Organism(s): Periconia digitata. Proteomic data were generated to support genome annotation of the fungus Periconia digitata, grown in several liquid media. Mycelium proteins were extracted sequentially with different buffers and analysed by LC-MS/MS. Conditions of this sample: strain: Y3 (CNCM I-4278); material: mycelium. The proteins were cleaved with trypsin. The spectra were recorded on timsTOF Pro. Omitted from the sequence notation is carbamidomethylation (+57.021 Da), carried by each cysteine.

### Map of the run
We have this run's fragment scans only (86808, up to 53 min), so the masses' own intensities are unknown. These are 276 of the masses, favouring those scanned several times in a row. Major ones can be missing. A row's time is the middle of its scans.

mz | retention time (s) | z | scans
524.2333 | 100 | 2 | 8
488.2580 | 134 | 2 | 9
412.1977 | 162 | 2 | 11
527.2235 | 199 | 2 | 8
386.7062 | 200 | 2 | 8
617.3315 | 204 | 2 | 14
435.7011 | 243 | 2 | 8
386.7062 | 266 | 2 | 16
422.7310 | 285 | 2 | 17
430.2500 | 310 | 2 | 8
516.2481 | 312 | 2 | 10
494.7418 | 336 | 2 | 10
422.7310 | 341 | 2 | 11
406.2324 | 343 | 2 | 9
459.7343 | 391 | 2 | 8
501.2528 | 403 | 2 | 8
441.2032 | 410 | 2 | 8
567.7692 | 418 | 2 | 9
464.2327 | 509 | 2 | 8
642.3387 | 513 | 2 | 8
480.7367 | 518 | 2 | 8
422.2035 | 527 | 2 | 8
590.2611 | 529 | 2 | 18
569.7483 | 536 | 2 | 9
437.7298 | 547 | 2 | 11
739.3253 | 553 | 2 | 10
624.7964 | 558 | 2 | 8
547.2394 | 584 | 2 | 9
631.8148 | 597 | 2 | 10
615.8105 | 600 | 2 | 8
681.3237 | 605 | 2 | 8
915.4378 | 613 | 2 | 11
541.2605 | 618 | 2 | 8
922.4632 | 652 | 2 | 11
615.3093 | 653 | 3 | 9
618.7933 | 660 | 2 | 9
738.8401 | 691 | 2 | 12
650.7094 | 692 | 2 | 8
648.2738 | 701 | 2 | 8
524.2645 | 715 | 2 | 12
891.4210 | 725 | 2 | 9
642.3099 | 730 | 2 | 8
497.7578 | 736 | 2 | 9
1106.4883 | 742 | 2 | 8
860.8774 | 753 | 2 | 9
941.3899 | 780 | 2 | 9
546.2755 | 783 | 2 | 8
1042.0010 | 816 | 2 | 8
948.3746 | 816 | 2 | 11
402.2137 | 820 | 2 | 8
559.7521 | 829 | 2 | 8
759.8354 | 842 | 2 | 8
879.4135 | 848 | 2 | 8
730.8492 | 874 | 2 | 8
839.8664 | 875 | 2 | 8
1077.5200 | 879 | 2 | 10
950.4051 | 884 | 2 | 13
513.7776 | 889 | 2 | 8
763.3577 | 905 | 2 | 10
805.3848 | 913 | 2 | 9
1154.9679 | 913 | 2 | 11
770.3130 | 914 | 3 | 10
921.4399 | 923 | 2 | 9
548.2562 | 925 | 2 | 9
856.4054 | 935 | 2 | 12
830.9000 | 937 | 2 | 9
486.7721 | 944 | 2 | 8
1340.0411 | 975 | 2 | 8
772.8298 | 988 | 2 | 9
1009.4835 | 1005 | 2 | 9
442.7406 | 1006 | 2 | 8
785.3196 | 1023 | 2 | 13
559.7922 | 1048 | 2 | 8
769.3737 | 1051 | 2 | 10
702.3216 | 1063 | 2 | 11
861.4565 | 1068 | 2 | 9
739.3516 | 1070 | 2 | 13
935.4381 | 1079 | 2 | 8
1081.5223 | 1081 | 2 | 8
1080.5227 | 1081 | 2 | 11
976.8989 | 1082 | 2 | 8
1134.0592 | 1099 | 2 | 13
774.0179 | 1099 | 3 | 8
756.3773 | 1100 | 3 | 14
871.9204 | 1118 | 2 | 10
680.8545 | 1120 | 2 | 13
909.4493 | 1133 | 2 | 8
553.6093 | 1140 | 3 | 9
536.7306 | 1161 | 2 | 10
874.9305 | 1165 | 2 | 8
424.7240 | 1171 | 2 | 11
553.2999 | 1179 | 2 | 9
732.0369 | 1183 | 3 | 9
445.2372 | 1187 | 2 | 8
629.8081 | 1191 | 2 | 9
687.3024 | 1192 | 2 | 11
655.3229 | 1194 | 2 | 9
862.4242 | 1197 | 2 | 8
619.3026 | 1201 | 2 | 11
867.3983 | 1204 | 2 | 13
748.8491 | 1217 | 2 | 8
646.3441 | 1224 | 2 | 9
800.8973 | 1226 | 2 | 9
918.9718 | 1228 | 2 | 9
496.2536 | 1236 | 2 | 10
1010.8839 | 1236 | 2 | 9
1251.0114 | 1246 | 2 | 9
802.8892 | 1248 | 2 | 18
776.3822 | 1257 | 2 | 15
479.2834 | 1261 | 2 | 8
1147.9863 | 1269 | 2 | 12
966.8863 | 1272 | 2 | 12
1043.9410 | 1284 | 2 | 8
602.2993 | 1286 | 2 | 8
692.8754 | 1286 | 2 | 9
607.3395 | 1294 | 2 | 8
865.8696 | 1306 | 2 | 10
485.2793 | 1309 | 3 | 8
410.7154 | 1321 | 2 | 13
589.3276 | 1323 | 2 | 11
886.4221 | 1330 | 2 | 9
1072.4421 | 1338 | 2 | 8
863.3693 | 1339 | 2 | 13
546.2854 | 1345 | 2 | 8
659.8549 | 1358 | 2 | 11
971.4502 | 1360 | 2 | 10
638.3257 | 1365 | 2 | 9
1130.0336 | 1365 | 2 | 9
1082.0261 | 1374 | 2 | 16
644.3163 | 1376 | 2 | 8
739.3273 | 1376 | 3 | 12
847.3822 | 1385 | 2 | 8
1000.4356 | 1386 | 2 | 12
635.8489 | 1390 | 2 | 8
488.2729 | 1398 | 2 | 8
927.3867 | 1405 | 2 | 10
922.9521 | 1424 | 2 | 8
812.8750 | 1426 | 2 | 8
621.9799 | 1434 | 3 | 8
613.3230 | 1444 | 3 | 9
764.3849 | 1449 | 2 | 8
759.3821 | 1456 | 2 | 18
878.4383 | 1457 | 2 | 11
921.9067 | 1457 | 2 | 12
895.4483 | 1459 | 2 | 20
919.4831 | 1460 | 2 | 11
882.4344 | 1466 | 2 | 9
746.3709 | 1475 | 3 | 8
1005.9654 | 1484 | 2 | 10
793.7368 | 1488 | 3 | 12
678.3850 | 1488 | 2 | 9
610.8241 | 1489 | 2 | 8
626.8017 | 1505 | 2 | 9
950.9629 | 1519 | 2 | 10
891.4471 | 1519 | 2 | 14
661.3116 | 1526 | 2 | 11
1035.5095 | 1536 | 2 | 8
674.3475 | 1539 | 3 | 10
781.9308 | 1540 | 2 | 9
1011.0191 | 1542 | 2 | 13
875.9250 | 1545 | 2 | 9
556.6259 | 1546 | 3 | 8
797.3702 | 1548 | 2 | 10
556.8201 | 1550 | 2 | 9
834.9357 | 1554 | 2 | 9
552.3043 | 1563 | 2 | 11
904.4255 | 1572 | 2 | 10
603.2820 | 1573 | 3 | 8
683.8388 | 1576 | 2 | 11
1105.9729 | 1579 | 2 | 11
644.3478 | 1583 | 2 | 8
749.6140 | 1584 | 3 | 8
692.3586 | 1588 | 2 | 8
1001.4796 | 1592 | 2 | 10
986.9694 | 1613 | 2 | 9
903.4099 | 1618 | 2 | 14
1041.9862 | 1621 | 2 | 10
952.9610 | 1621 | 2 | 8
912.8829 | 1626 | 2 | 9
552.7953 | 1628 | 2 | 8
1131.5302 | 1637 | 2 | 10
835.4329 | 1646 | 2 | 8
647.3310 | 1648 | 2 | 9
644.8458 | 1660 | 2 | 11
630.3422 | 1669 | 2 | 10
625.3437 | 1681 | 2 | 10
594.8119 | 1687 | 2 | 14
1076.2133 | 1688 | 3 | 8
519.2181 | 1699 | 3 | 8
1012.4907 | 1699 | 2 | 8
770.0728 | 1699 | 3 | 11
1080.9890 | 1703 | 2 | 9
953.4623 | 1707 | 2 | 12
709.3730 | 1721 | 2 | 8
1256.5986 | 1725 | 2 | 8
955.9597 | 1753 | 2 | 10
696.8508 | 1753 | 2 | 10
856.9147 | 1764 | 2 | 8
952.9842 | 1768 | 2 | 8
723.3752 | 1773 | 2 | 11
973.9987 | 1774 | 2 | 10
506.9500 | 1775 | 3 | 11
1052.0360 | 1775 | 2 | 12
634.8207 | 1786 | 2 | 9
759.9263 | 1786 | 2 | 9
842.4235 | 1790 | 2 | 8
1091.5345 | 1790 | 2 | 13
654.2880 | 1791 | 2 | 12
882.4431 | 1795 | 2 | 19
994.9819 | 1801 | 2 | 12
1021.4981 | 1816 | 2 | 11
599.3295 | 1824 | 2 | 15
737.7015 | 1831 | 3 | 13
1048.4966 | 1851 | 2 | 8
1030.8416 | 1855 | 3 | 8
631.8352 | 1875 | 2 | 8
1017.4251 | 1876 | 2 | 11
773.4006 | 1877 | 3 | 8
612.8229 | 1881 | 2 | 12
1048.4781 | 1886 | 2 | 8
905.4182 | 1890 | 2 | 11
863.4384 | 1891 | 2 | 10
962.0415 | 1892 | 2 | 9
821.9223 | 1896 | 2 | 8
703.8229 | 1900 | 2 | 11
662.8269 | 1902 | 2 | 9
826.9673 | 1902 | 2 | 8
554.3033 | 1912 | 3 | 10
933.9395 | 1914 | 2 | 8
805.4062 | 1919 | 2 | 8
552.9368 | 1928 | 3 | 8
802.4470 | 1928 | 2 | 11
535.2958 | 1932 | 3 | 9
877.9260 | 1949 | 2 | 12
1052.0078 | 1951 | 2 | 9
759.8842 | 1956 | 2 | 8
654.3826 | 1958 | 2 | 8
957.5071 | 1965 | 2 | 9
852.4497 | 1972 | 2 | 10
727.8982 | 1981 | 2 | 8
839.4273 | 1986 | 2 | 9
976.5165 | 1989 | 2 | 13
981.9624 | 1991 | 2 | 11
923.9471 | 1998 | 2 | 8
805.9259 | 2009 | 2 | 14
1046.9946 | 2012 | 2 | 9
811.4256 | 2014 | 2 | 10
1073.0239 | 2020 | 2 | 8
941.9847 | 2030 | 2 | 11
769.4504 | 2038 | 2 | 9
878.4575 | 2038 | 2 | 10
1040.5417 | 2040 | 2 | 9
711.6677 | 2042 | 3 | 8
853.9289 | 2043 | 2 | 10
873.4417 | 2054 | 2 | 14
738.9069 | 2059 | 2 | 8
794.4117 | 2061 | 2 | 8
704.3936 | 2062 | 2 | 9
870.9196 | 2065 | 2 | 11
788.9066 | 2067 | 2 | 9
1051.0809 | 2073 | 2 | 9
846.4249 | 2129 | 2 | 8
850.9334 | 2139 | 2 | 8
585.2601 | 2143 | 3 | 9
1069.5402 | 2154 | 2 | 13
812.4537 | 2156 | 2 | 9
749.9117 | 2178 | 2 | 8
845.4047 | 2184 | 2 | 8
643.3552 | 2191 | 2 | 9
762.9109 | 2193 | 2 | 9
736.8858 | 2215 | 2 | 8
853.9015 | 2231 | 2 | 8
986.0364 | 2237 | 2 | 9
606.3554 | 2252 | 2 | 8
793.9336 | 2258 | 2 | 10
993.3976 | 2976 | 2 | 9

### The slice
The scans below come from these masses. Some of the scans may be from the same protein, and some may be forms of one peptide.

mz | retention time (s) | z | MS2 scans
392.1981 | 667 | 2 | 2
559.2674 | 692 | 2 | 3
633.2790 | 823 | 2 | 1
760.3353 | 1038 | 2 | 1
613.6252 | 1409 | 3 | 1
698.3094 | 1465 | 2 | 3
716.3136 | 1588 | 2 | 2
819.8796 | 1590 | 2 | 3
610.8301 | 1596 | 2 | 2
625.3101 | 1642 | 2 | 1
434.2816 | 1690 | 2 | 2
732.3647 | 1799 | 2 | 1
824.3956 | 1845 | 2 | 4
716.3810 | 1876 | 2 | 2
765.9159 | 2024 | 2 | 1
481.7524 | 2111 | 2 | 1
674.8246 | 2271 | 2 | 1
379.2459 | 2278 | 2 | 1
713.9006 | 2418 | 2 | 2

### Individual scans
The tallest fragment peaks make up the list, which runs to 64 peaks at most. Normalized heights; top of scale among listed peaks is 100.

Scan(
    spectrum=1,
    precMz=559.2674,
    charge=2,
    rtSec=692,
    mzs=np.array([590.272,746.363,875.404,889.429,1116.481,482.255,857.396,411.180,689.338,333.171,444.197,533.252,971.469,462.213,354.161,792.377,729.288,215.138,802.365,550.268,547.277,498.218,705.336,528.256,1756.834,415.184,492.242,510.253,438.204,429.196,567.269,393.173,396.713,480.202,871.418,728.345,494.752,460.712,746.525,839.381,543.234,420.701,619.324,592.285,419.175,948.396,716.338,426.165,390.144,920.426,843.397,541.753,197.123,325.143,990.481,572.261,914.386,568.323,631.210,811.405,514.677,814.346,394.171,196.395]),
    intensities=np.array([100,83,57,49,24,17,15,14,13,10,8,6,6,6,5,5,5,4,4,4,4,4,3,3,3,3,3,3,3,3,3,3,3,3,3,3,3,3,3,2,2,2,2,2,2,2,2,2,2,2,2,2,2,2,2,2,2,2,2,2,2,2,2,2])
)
Best match: EIEGVGAEGEK
How sure: 0.99
Protein: glucokinase (PDIGIT_LOCUS12533, A0A9W4UNE0)
Ions assigned: 333.17 (y3), 462.21 (y4), 533.25 (y5), 590.27 (y6), 689.34 (y7), 746.36 (y8), 875.40 (y9), 438.20 (y9++), 494.75 (y10++), 429.20 (b4), 528.26 (b5), 444.20 (y4-H2O), 572.26 (y6-H2O), 728.35 (y8-H2O), 857.40 (y9-H2O), 971.47 (y10-NH3), 354.16 (b3-H2O), 411.18 (b4-H2O), 510.25 (b5-H2O), 567.27 (b6-H2O), 215.14 (a2), 550.27 (parent-H2O++)

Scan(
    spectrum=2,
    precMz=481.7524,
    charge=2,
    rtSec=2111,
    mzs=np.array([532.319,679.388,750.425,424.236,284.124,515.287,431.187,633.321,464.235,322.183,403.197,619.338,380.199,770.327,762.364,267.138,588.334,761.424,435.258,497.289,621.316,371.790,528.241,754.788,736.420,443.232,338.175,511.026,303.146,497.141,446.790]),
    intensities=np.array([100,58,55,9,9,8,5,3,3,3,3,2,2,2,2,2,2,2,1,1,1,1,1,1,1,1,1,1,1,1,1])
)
Best match: DPAFPLFR
How sure: 0.99
Protein: glucokinase (PDIGIT_LOCUS12533, A0A9W4UNE0)
Ions assigned: 322.18 (y2), 532.32 (y4), 679.39 (y5), 750.43 (y6), 424.24 (y7++), 284.12 (b3), 431.19 (b4), 528.24 (b5), 515.29 (y4-NH3), 403.20 (a4)

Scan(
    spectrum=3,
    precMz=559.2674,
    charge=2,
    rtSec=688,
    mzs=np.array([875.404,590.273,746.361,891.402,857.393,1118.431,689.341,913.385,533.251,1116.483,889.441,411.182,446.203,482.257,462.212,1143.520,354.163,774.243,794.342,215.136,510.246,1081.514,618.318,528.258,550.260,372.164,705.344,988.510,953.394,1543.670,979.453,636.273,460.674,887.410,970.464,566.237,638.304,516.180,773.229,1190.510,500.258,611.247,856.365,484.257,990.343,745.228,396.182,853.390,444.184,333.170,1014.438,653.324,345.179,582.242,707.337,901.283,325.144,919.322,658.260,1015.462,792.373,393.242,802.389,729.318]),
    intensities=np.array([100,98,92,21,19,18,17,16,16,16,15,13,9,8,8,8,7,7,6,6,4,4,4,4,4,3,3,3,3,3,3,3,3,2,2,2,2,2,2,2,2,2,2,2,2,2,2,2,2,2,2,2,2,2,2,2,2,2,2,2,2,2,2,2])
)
The same precursor as scan 1 and at about the same time. The peaks in common include that scan's b5, y3, y4, y5, y6, y7, y8 and y9.
Best match: EIEGVGAEGEK
How sure: 0.99
Protein: glucokinase (PDIGIT_LOCUS12533, A0A9W4UNE0)
Ions assigned: 333.17 (y3), 462.21 (y4), 533.25 (y5), 590.27 (y6), 689.34 (y7), 345.18 (y7++), 746.36 (y8), 875.40 (y9), 528.26 (b5), 857.39 (y9-H2O), 970.46 (y10-H2O), 354.16 (b3-H2O), 411.18 (b4-H2O), 510.25 (b5-H2O), 638.30 (b7-H2O), 215.14 (a2), 550.26 (parent-H2O++)

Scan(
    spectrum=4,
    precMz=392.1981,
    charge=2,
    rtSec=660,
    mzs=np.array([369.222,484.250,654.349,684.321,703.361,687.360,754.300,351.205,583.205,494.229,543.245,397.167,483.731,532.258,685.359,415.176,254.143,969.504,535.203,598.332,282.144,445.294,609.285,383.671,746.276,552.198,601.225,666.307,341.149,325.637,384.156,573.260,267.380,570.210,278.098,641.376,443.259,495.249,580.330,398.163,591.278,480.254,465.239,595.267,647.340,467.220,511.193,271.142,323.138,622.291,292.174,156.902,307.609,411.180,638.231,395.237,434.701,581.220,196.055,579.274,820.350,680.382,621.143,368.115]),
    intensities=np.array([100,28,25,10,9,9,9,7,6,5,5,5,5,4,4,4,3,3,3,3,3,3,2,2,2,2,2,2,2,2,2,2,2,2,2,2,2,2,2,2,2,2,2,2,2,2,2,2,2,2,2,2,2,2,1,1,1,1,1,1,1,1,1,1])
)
Best match: EGIDPPR
How sure: 0.60
Could also be: none of these 0.40
Protein: glucokinase (PDIGIT_LOCUS12533, A0A9W4UNE0), if the peptide is right
Ions assigned: 369.22 (y3), 484.25 (y4), 654.35 (y6), 415.18 (b4), 609.29 (b6), 467.22 (y4-NH3), 282.14 (b3-H2O), 397.17 (b4-H2O), 494.23 (b5-H2O), 591.28 (b6-H2O)

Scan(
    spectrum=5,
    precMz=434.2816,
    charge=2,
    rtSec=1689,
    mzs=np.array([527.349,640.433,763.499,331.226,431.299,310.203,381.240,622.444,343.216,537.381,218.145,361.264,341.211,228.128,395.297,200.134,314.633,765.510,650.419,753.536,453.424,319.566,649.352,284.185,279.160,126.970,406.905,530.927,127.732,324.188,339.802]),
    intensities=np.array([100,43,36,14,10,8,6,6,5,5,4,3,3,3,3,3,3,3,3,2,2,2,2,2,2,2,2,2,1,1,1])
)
Best match: not identified

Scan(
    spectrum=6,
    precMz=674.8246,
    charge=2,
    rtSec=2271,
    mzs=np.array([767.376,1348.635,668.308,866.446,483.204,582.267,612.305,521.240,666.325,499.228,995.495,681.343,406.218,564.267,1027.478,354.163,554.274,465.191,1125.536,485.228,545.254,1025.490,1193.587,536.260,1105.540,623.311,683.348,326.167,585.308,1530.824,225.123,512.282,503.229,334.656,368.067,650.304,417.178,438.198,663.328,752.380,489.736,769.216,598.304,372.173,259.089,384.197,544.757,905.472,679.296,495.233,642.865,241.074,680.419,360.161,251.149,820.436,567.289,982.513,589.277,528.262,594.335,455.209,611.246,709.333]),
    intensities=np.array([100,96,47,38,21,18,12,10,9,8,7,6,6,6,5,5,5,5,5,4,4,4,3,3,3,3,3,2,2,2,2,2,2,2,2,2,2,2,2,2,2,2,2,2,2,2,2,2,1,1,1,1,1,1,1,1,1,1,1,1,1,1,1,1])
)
Best match: unassigned

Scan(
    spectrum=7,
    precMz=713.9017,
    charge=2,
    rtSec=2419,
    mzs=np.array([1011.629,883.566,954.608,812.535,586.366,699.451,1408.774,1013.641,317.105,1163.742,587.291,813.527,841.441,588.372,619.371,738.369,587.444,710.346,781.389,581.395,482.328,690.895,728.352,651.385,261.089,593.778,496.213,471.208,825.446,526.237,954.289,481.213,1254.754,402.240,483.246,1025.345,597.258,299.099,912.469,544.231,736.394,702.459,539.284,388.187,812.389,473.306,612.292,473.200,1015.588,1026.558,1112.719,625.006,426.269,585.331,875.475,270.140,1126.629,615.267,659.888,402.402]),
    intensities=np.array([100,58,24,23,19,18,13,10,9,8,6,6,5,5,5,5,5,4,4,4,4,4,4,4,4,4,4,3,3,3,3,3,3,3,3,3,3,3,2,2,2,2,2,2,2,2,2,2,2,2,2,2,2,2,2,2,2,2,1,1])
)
Best match: DGSGVGAALIALVAGR
How sure: 0.99
Protein: glucokinase (PDIGIT_LOCUS12533, A0A9W4UNE0)
Ions assigned: 402.24 (y4), 586.37 (y6), 699.45 (y7), 812.54 (y8), 883.57 (y9), 954.61 (y10), 1011.63 (y11), 1254.75 (y14), 317.11 (b4), 473.20 (b6), 544.23 (b7), 615.27 (b8), 728.35 (b9), 841.44 (b10), 912.47 (b11), 619.37 (y14-NH3++), 299.10 (b4-H2O), 597.26 (b8-H2O), 710.35 (b9-H2O)

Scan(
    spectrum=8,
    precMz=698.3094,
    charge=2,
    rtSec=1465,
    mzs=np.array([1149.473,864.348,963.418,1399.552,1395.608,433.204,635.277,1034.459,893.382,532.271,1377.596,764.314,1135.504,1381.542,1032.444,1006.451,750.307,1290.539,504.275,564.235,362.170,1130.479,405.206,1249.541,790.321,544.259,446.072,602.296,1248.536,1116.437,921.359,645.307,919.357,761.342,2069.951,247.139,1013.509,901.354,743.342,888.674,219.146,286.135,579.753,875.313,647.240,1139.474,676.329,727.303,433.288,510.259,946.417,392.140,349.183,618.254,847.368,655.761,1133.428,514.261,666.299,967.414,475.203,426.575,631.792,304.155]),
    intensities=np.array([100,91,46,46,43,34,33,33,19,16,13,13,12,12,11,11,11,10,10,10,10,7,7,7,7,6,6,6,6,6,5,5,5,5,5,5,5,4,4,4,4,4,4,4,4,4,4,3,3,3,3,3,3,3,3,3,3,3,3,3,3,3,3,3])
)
Best match: FVDAVNDAMEER
How sure: 0.99
Protein: Uncharacterized protein (PDIGIT_LOCUS3748, A0A9W4U7G7)
Ions assigned: 304.16 (y2), 564.24 (y4), 635.28 (y5), 750.31 (y6), 864.35 (y7), 1034.46 (y9), 1149.47 (y10), 1248.54 (y11), 247.14 (b2), 362.17 (b3), 433.20 (b4), 532.27 (b5), 761.34 (b7), 963.42 (b9), 618.25 (y5-NH3), 514.26 (b5-H2O), 743.34 (b7-H2O), 219.15 (a2), 504.28 (a5), 1395.61 (parent), 1249.54 (y11 isotope)

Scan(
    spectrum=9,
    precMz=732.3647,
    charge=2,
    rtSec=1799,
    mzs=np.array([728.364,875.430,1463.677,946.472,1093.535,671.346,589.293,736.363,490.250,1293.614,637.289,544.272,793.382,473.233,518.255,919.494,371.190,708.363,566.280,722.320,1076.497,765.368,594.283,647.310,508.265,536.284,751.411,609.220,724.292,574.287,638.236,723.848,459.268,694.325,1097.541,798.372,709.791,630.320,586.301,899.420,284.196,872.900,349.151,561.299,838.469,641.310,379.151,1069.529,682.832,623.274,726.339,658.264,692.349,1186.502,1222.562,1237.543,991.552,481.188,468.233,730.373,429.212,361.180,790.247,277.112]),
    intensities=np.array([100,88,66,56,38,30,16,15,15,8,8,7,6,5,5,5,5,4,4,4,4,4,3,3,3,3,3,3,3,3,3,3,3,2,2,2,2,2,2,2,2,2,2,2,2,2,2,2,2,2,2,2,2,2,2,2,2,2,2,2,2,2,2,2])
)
Best match: VAAEFAFGPDAVNR
How sure: 0.99
Protein: glucokinase (PDIGIT_LOCUS12533, A0A9W4UNE0)
Ions assigned: 459.27 (y4), 574.29 (y5), 671.35 (y6), 728.36 (y7), 875.43 (y8), 946.47 (y9), 1093.54 (y10), 1293.61 (y12), 647.31 (y12++), 682.83 (y13++), 371.19 (b4), 518.26 (b5), 589.29 (b6), 736.36 (b7), 793.38 (b8), 1076.50 (b11), 429.21 (y8-H2O++), 561.30 (a6), 708.36 (a7), 723.85 (parent-NH3++)

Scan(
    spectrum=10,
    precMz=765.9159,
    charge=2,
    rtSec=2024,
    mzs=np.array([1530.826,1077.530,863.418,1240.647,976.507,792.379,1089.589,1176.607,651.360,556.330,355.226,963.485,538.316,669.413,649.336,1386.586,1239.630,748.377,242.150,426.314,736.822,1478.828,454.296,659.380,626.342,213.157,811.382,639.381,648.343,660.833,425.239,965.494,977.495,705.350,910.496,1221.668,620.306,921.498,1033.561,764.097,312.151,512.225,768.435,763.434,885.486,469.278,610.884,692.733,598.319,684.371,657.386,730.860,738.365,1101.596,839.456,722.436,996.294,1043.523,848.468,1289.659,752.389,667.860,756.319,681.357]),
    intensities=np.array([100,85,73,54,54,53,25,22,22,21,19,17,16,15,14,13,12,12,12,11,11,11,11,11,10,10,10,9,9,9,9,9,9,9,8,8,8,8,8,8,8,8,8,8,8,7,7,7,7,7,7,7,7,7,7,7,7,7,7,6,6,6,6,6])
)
Best match: VAALVNDTVGTLMAR
How sure: 0.90
Protein: glucokinase (PDIGIT_LOCUS12533, A0A9W4UNE0)
Ions assigned: 648.34 (y6), 848.47 (y8), 963.49 (y9), 1077.53 (y10), 1176.61 (y11), 1289.66 (y12), 242.15 (b3), 355.23 (b4), 454.30 (b5), 1530.83 (parent)
Further peaks fit a co-eluting peptide: ESILLIASENVTSR (2+, m/z 766.42): 556.33 (b5), 669.41 (b6), 705.35 (y6), 792.38 (y7), 863.42 (y8), 976.51 (y9), 1089.59 (y10)

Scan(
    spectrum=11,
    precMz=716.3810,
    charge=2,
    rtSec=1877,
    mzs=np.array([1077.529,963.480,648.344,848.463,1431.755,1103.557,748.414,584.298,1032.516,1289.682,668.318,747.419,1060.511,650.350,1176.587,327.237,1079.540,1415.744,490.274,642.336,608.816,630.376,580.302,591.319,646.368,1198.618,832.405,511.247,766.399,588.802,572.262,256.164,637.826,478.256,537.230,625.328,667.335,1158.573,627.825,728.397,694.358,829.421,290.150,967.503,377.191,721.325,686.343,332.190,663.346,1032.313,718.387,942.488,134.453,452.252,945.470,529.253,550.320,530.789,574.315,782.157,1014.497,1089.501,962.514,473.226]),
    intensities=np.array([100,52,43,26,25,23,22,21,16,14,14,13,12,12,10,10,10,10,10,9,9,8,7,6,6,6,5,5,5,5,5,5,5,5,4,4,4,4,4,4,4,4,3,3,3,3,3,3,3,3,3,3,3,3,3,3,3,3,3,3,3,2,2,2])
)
Relative to scan 10, this peptide measures about 99.07 Da lighter. The peaks in common include that scan's y6, y8, y9, y10, y11 and y12. Shifted by that mass: scan 10's b4 to 256.16 (b3 here).
Best match: AALVNDTVGTLMAR
How sure: 0.99
Protein: glucokinase (PDIGIT_LOCUS12533, A0A9W4UNE0)
Ions assigned: 377.19 (y3), 490.27 (y4), 591.32 (y5), 648.34 (y6), 747.42 (y7), 848.46 (y8), 963.48 (y9), 1077.53 (y10), 1176.59 (y11), 588.80 (y11++), 1289.68 (y12), 256.16 (b3), 584.30 (b6), 942.49 (b10), 945.47 (y9-H2O), 1060.51 (y10-NH3), 1158.57 (y11-H2O), 580.30 (y11-NH3++), 452.25 (b5-NH3), 667.34 (b7-H2O), 668.32 (b7-NH3), 766.40 (b8-H2O), 1431.76 (parent)

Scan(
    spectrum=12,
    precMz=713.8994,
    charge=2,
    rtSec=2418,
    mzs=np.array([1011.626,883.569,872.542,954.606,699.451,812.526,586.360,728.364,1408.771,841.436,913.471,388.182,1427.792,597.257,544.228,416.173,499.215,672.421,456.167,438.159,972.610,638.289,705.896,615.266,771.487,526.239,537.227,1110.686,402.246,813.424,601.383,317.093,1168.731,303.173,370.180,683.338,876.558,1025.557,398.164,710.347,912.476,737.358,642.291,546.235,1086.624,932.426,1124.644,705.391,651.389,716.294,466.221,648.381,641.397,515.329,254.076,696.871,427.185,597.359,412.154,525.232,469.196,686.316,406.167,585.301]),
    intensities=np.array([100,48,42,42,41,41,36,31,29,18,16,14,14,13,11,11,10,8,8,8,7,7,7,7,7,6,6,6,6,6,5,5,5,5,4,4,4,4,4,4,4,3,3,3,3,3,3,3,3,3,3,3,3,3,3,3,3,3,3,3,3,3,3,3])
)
The same precursor as scan 7 and at about the same time. The peaks in common include scan 7's b11, y4, y6, y7, y8, y9, y10 and y11.
Best match: DGSGVGAALIALVAGR
How sure: 0.99
Protein: glucokinase (PDIGIT_LOCUS12533, A0A9W4UNE0)
Ions assigned: 303.17 (y3), 402.25 (y4), 515.33 (y5), 586.36 (y6), 699.45 (y7), 812.53 (y8), 883.57 (y9), 954.61 (y10), 1011.63 (y11), 1110.69 (y12), 416.17 (b5), 544.23 (b7), 615.27 (b8), 728.36 (b9), 841.44 (b10), 912.48 (b11), 1025.56 (b12), 1124.64 (b13), 398.16 (b5-H2O), 597.26 (b8-H2O), 710.35 (b9-H2O), 388.18 (a5), 705.39 (parent-NH3++)

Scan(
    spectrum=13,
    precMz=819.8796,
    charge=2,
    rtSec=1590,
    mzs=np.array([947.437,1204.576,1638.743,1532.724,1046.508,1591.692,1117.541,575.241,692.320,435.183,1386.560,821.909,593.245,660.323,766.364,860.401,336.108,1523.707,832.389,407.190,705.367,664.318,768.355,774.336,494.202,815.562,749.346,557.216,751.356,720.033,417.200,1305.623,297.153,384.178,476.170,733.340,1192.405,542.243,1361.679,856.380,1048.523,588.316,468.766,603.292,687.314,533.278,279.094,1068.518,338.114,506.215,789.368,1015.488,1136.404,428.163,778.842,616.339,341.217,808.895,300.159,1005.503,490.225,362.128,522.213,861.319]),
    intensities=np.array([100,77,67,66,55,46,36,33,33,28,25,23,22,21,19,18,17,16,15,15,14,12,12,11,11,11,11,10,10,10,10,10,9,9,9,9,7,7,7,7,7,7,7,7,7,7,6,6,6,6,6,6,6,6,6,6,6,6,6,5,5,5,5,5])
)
Best match: DYGVSAVSAEDAEAVR
How sure: 0.99
Protein: glucokinase (PDIGIT_LOCUS12533, A0A9W4UNE0)
Ions assigned: 660.32 (y6), 789.37 (y7), 860.40 (y8), 947.44 (y9), 1046.51 (y10), 1117.54 (y11), 1204.58 (y12), 1523.71 (y15), 279.09 (b2), 435.18 (b4), 522.21 (b5), 593.25 (b6), 692.32 (b7), 575.24 (b6-H2O), 832.39 (b9-H2O), 407.19 (a4), 1638.74 (parent)

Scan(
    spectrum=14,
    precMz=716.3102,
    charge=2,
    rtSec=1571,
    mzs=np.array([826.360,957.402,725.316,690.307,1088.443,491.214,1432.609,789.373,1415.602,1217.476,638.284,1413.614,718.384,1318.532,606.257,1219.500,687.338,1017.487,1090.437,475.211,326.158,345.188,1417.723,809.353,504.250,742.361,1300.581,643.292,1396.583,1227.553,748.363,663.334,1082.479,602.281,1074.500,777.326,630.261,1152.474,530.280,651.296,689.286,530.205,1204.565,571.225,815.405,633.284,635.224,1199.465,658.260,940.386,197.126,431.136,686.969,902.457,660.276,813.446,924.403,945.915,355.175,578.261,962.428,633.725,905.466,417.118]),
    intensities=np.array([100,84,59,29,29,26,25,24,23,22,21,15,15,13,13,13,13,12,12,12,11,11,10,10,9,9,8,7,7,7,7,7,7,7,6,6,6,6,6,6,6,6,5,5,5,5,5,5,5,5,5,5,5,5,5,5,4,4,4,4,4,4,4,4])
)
Best match: LTEMMTSFSDNR
How sure: 0.99
Protein: Uncharacterized protein (PDIGIT_LOCUS3748, A0A9W4U7G7)
Ions assigned: 491.21 (y4), 638.28 (y5), 725.32 (y6), 826.36 (y7), 957.40 (y8), 1088.44 (y9), 1217.48 (y10), 1318.53 (y11), 606.26 (b5), 940.39 (y8-NH3), 1199.47 (y10-H2O), 197.13 (b2-H2O), 689.29 (b6-H2O), 578.26 (a5)
Further peaks fit a co-eluting peptide: LDEGDIVGEPMEK (2+, m/z 716.33): 530.21 (b5), 633.28 (y5), 643.29 (b6), 690.31 (y6), 742.36 (b7), 789.37 (y7), 902.46 (y8), 1017.49 (y9), 1074.50 (y10)

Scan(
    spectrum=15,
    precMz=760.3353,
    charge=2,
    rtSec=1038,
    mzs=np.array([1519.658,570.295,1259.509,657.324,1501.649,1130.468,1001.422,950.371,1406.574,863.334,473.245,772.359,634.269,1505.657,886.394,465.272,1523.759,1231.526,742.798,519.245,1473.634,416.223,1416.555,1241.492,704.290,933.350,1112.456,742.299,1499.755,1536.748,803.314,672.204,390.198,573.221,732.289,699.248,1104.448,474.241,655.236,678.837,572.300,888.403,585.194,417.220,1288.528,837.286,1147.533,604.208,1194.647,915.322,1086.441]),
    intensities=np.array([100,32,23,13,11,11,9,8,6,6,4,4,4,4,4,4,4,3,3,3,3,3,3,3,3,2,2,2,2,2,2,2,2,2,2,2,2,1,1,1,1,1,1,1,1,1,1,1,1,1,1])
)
Best match: LFEEDNDSPGPSGR
How sure: 0.99
Protein: Uncharacterized protein (PDIGIT_LOCUS3748, A0A9W4U7G7)
Ions assigned: 416.22 (y4), 473.25 (y5), 570.30 (y6), 657.32 (y7), 772.36 (y8), 886.39 (y9), 1001.42 (y10), 1130.47 (y11), 1259.51 (y12), 1406.57 (y13), 390.20 (b3), 519.25 (b4), 634.27 (b5), 863.33 (b7), 950.37 (b8), 1104.45 (b10), 1288.53 (b12), 1112.46 (y11-H2O), 1241.49 (y12-H2O), 933.35 (b8-NH3), 1086.44 (b10-H2O), 1519.66 (parent)

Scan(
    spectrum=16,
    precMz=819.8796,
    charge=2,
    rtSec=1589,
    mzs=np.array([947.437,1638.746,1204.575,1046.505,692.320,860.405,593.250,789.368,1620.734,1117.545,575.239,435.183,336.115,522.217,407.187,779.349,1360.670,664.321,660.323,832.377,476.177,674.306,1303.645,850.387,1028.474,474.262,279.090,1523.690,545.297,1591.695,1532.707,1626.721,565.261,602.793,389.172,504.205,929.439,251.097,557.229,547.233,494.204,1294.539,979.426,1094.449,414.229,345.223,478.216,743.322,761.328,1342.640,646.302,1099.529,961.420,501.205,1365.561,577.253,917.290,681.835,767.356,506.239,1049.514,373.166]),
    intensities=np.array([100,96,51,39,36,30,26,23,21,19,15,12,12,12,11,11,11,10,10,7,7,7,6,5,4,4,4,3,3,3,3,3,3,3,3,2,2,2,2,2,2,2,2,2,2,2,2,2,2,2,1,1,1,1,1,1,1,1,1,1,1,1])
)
The same precursor as scan 13 and at about the same time. Recurring here: that scan's b7, y6, y7, y8, y9, y10, y11 and y12.
Best match: DYGVSAVSAEDAEAVR
How sure: 0.99
Protein: glucokinase (PDIGIT_LOCUS12533, A0A9W4UNE0)
Ions assigned: 345.22 (y3), 474.26 (y4), 545.30 (y5), 660.32 (y6), 789.37 (y7), 860.41 (y8), 947.44 (y9), 1046.51 (y10), 1117.55 (y11), 1204.58 (y12), 602.79 (y12++), 1303.65 (y13), 1360.67 (y14), 279.09 (b2), 336.12 (b3), 435.18 (b4), 522.22 (b5), 593.25 (b6), 692.32 (b7), 779.35 (b8), 850.39 (b9), 979.43 (b10), 1094.45 (b11), 1294.54 (b13), 1365.56 (b14), 929.44 (y9-H2O), 1028.47 (y10-H2O), 1099.53 (y11-H2O), 1342.64 (y14-H2O), 504.21 (b5-H2O), 575.24 (b6-H2O), 674.31 (b7-H2O), 761.33 (b8-H2O), 832.38 (b9-H2O), 961.42 (b10-H2O), 251.10 (a2), 407.19 (a4), 565.26 (a6), 664.32 (a7), 1638.75 (parent)

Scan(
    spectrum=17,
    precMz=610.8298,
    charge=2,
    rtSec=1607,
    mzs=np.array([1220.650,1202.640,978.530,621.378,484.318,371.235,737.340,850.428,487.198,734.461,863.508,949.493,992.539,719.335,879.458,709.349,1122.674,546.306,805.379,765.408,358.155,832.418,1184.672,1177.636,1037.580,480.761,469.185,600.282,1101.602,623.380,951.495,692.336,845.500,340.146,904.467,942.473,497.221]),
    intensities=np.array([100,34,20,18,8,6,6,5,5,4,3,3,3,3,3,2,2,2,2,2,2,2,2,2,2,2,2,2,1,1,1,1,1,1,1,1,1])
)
Best match: EIDELHLPVR
How sure: 0.99
Protein: glucokinase (PDIGIT_LOCUS12533, A0A9W4UNE0)
Ions assigned: 371.24 (y3), 484.32 (y4), 621.38 (y5), 734.46 (y6), 863.51 (y7), 978.53 (y8), 546.31 (y9++), 358.16 (b3), 487.20 (b4), 600.28 (b5), 737.34 (b6), 850.43 (b7), 845.50 (y7-H2O), 480.76 (y8-H2O++), 340.15 (b3-H2O), 469.19 (b4-H2O), 719.34 (b6-H2O), 832.42 (b7-H2O), 709.35 (a6), 1220.65 (parent)

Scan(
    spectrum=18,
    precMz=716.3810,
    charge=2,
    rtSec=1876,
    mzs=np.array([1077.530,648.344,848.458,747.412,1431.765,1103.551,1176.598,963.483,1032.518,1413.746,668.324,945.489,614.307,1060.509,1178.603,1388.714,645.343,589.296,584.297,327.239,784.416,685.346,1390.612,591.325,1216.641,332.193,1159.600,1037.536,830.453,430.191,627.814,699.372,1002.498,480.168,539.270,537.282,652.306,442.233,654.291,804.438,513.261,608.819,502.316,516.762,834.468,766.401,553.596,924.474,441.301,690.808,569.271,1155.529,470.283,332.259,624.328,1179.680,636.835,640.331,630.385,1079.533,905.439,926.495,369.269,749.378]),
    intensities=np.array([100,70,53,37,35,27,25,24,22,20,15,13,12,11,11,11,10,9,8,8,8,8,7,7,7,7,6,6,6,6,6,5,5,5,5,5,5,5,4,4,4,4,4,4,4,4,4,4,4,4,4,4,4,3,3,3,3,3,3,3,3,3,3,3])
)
The same precursor as scan 11 and at about the same time. Recurring here: scan 11's b6, y5, y6, y7, y8, y9, y10 and y11.
Best match: AALVNDTVGTLMAR
How sure: 0.99
Protein: glucokinase (PDIGIT_LOCUS12533, A0A9W4UNE0)
Ions assigned: 591.33 (y5), 648.34 (y6), 747.41 (y7), 848.46 (y8), 963.48 (y9), 1077.53 (y10), 539.27 (y10++), 1176.60 (y11), 645.34 (y12++), 584.30 (b6), 685.35 (b7), 784.42 (b8), 830.45 (y8-H2O), 945.49 (y9-H2O), 1060.51 (y10-NH3), 636.84 (y12-NH3++), 668.32 (b7-NH3), 766.40 (b8-H2O), 924.47 (b10-H2O), 430.19 (internal VNDT)

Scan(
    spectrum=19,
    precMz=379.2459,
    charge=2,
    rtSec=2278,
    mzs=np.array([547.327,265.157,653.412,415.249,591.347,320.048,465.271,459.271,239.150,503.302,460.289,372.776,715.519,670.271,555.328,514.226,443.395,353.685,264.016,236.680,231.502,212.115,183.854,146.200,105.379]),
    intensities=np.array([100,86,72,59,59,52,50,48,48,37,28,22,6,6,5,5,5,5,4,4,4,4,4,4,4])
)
Best match: LLAATIR
How sure: 0.50
Could also be: none of these 0.50
Protein: Uncharacterized protein (PDIGIT_LOCUS3748, A0A9W4U7G7), if the peptide is right
Ions assigned: 460.29 (y4)

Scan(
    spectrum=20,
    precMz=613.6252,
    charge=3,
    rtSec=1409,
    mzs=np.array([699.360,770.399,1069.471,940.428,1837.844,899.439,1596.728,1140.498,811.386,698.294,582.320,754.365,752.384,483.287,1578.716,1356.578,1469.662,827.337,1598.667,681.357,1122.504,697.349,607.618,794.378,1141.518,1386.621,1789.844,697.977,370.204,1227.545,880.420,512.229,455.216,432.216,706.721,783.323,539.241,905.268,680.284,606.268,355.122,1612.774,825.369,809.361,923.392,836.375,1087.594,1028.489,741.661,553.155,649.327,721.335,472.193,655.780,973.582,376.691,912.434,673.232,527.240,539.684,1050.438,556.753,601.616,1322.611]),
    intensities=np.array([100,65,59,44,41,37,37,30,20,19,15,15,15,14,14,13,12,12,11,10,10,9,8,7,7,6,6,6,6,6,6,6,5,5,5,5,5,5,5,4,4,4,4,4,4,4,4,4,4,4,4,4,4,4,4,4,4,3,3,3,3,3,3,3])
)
Best match: NKPLEDGGEEASELITH
How sure: 0.99
Protein: Uncharacterized protein (PDIGIT_LOCUS3748, A0A9W4U7G7)
Ions assigned: 370.20 (y3), 483.29 (y4), 699.36 (y6), 770.40 (y7), 899.44 (y8), 1028.49 (y9), 1596.73 (y15), 582.32 (b5), 697.35 (b6), 754.37 (b7), 811.39 (b8), 940.43 (b9), 1069.47 (b10), 1140.50 (b11), 1227.55 (b12), 1356.58 (b13), 1469.66 (b14), 681.36 (y6-H2O), 752.38 (y7-H2O), 1578.72 (y15-H2O), 923.39 (b9-NH3), 1122.50 (b11-H2O), 912.43 (a9), 607.62 (parent-H2O+++), 512.23 (internal PLEDG)

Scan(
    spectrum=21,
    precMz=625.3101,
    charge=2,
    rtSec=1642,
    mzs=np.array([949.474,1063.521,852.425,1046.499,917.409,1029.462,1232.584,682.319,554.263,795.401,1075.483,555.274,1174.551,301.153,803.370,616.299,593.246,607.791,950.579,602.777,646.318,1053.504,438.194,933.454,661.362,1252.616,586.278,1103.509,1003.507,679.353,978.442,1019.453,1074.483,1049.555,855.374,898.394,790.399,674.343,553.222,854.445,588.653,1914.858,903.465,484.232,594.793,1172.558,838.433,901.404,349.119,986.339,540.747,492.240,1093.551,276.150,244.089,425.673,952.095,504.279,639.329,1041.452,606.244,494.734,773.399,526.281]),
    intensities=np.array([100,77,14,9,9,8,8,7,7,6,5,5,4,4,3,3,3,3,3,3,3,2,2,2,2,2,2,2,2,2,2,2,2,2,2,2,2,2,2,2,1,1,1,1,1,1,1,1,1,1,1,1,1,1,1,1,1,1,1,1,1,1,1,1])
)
Best match: SVNPGIQMFEK
How sure: 0.99
Protein: glucokinase (PDIGIT_LOCUS12533, A0A9W4UNE0)
Ions assigned: 276.15 (y2), 554.26 (y4), 682.32 (y5), 795.40 (y6), 852.43 (y7), 949.47 (y8), 1063.52 (y9), 301.15 (b3), 1103.51 (b10), 1046.50 (y9-NH3), 438.19 (b5-NH3), 616.30 (parent-H2O++)

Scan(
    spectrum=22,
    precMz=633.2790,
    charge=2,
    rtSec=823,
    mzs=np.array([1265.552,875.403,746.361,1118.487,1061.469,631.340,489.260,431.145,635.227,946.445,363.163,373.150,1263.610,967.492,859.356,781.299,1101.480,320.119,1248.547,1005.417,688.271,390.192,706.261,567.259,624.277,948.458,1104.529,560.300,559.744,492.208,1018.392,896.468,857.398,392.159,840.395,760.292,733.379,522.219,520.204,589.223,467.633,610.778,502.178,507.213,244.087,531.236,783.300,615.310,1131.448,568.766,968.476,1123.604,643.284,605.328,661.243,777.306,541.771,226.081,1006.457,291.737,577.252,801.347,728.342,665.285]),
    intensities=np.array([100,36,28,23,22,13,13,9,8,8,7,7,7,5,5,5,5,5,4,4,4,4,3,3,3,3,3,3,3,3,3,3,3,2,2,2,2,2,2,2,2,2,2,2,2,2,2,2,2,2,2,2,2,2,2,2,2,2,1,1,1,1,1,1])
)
Best match: FGDAEDAAVENK
How sure: 0.99
Protein: Uncharacterized protein (PDIGIT_LOCUS3748, A0A9W4U7G7)
Ions assigned: 390.19 (y3), 489.26 (y4), 560.30 (y5), 631.34 (y6), 746.36 (y7), 875.40 (y8), 946.45 (y9), 1061.47 (y10), 531.24 (y10++), 1118.49 (y11), 559.74 (y11++), 320.12 (b3), 520.20 (b5), 635.23 (b6), 706.26 (b7), 777.31 (b8), 1005.42 (b10), 728.34 (y7-H2O), 857.40 (y8-H2O), 1101.48 (y11-NH3), 373.15 (b4-H2O), 688.27 (b7-H2O), 492.21 (a5), 624.28 (parent-H2O++), 1265.55 (parent)

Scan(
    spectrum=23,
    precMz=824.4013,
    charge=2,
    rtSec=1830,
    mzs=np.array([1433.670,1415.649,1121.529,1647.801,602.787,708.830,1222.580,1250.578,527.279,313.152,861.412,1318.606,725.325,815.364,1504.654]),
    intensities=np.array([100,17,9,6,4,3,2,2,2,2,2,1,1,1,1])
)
Best match: TLPNTPYDIELDEK
How sure: 0.90
Protein: glucokinase (PDIGIT_LOCUS12533, A0A9W4UNE0)
Ions assigned: 861.41 (y7), 1121.53 (y9), 1222.58 (y10), 1433.67 (y12), 527.28 (b5), 602.79 (y10-H2O++), 1318.61 (y11-H2O), 1415.65 (y12-H2O), 708.83 (y12-NH3++), 1647.80 (parent)

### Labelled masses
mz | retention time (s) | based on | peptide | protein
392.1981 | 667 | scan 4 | EGIDPPR (uncertain) | glucokinase (A0A9W4UNE0), if the peptide is right
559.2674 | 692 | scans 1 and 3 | EIEGVGAEGEK | glucokinase (A0A9W4UNE0)
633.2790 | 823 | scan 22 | FGDAEDAAVENK | Uncharacterized protein (A0A9W4U7G7)
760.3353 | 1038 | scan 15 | LFEEDNDSPGPSGR | Uncharacterized protein (A0A9W4U7G7)
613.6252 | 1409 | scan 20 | NKPLEDGGEEASELITH | Uncharacterized protein (A0A9W4U7G7)
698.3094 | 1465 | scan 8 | FVDAVNDAMEER | Uncharacterized protein (A0A9W4U7G7)
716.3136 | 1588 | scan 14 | LTEMMTSFSDNR | Uncharacterized protein (A0A9W4U7G7)
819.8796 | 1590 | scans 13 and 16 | DYGVSAVSAEDAEAVR | glucokinase (A0A9W4UNE0)
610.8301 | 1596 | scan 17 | EIDELHLPVR | glucokinase (A0A9W4UNE0)
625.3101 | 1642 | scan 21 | SVNPGIQMFEK | glucokinase (A0A9W4UNE0)
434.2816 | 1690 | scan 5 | not assigned | -
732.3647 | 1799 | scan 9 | VAAEFAFGPDAVNR | glucokinase (A0A9W4UNE0)
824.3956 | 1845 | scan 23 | TLPNTPYDIELDEK | glucokinase (A0A9W4UNE0)
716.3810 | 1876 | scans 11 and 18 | AALVNDTVGTLMAR | glucokinase (A0A9W4UNE0)
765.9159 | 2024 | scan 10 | VAALVNDTVGTLMAR | glucokinase (A0A9W4UNE0)
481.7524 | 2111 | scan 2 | DPAFPLFR | glucokinase (A0A9W4UNE0)
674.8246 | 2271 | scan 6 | not assigned | -
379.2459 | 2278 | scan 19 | LLAATIR (uncertain) | Uncharacterized protein (A0A9W4U7G7), if the peptide is right
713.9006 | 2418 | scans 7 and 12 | DGSGVGAALIALVAGR | glucokinase (A0A9W4UNE0)

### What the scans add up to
- Scans 1, 2, 3, 7, 9, 10, 11, 12, 13, 16, 17, 18, 21 and 23: 10 peptides of glucokinase (PDIGIT_LOCUS12533, A0A9W4UNE0). These scans cover residues 147-160, 327-351, 416-440, 461-468, 521-536, 622-632 and 641-656 of its 662 residues. Scan 4 may belong here too.
- Scans 8, 14, 15, 20 and 22: 5 peptides of Uncharacterized protein (PDIGIT_LOCUS3748, A0A9W4U7G7). These scans cover residues 40-51, 77-93, 120-131, 230-241 and 246-259 of its 543 residues. Scan 19 may belong here too.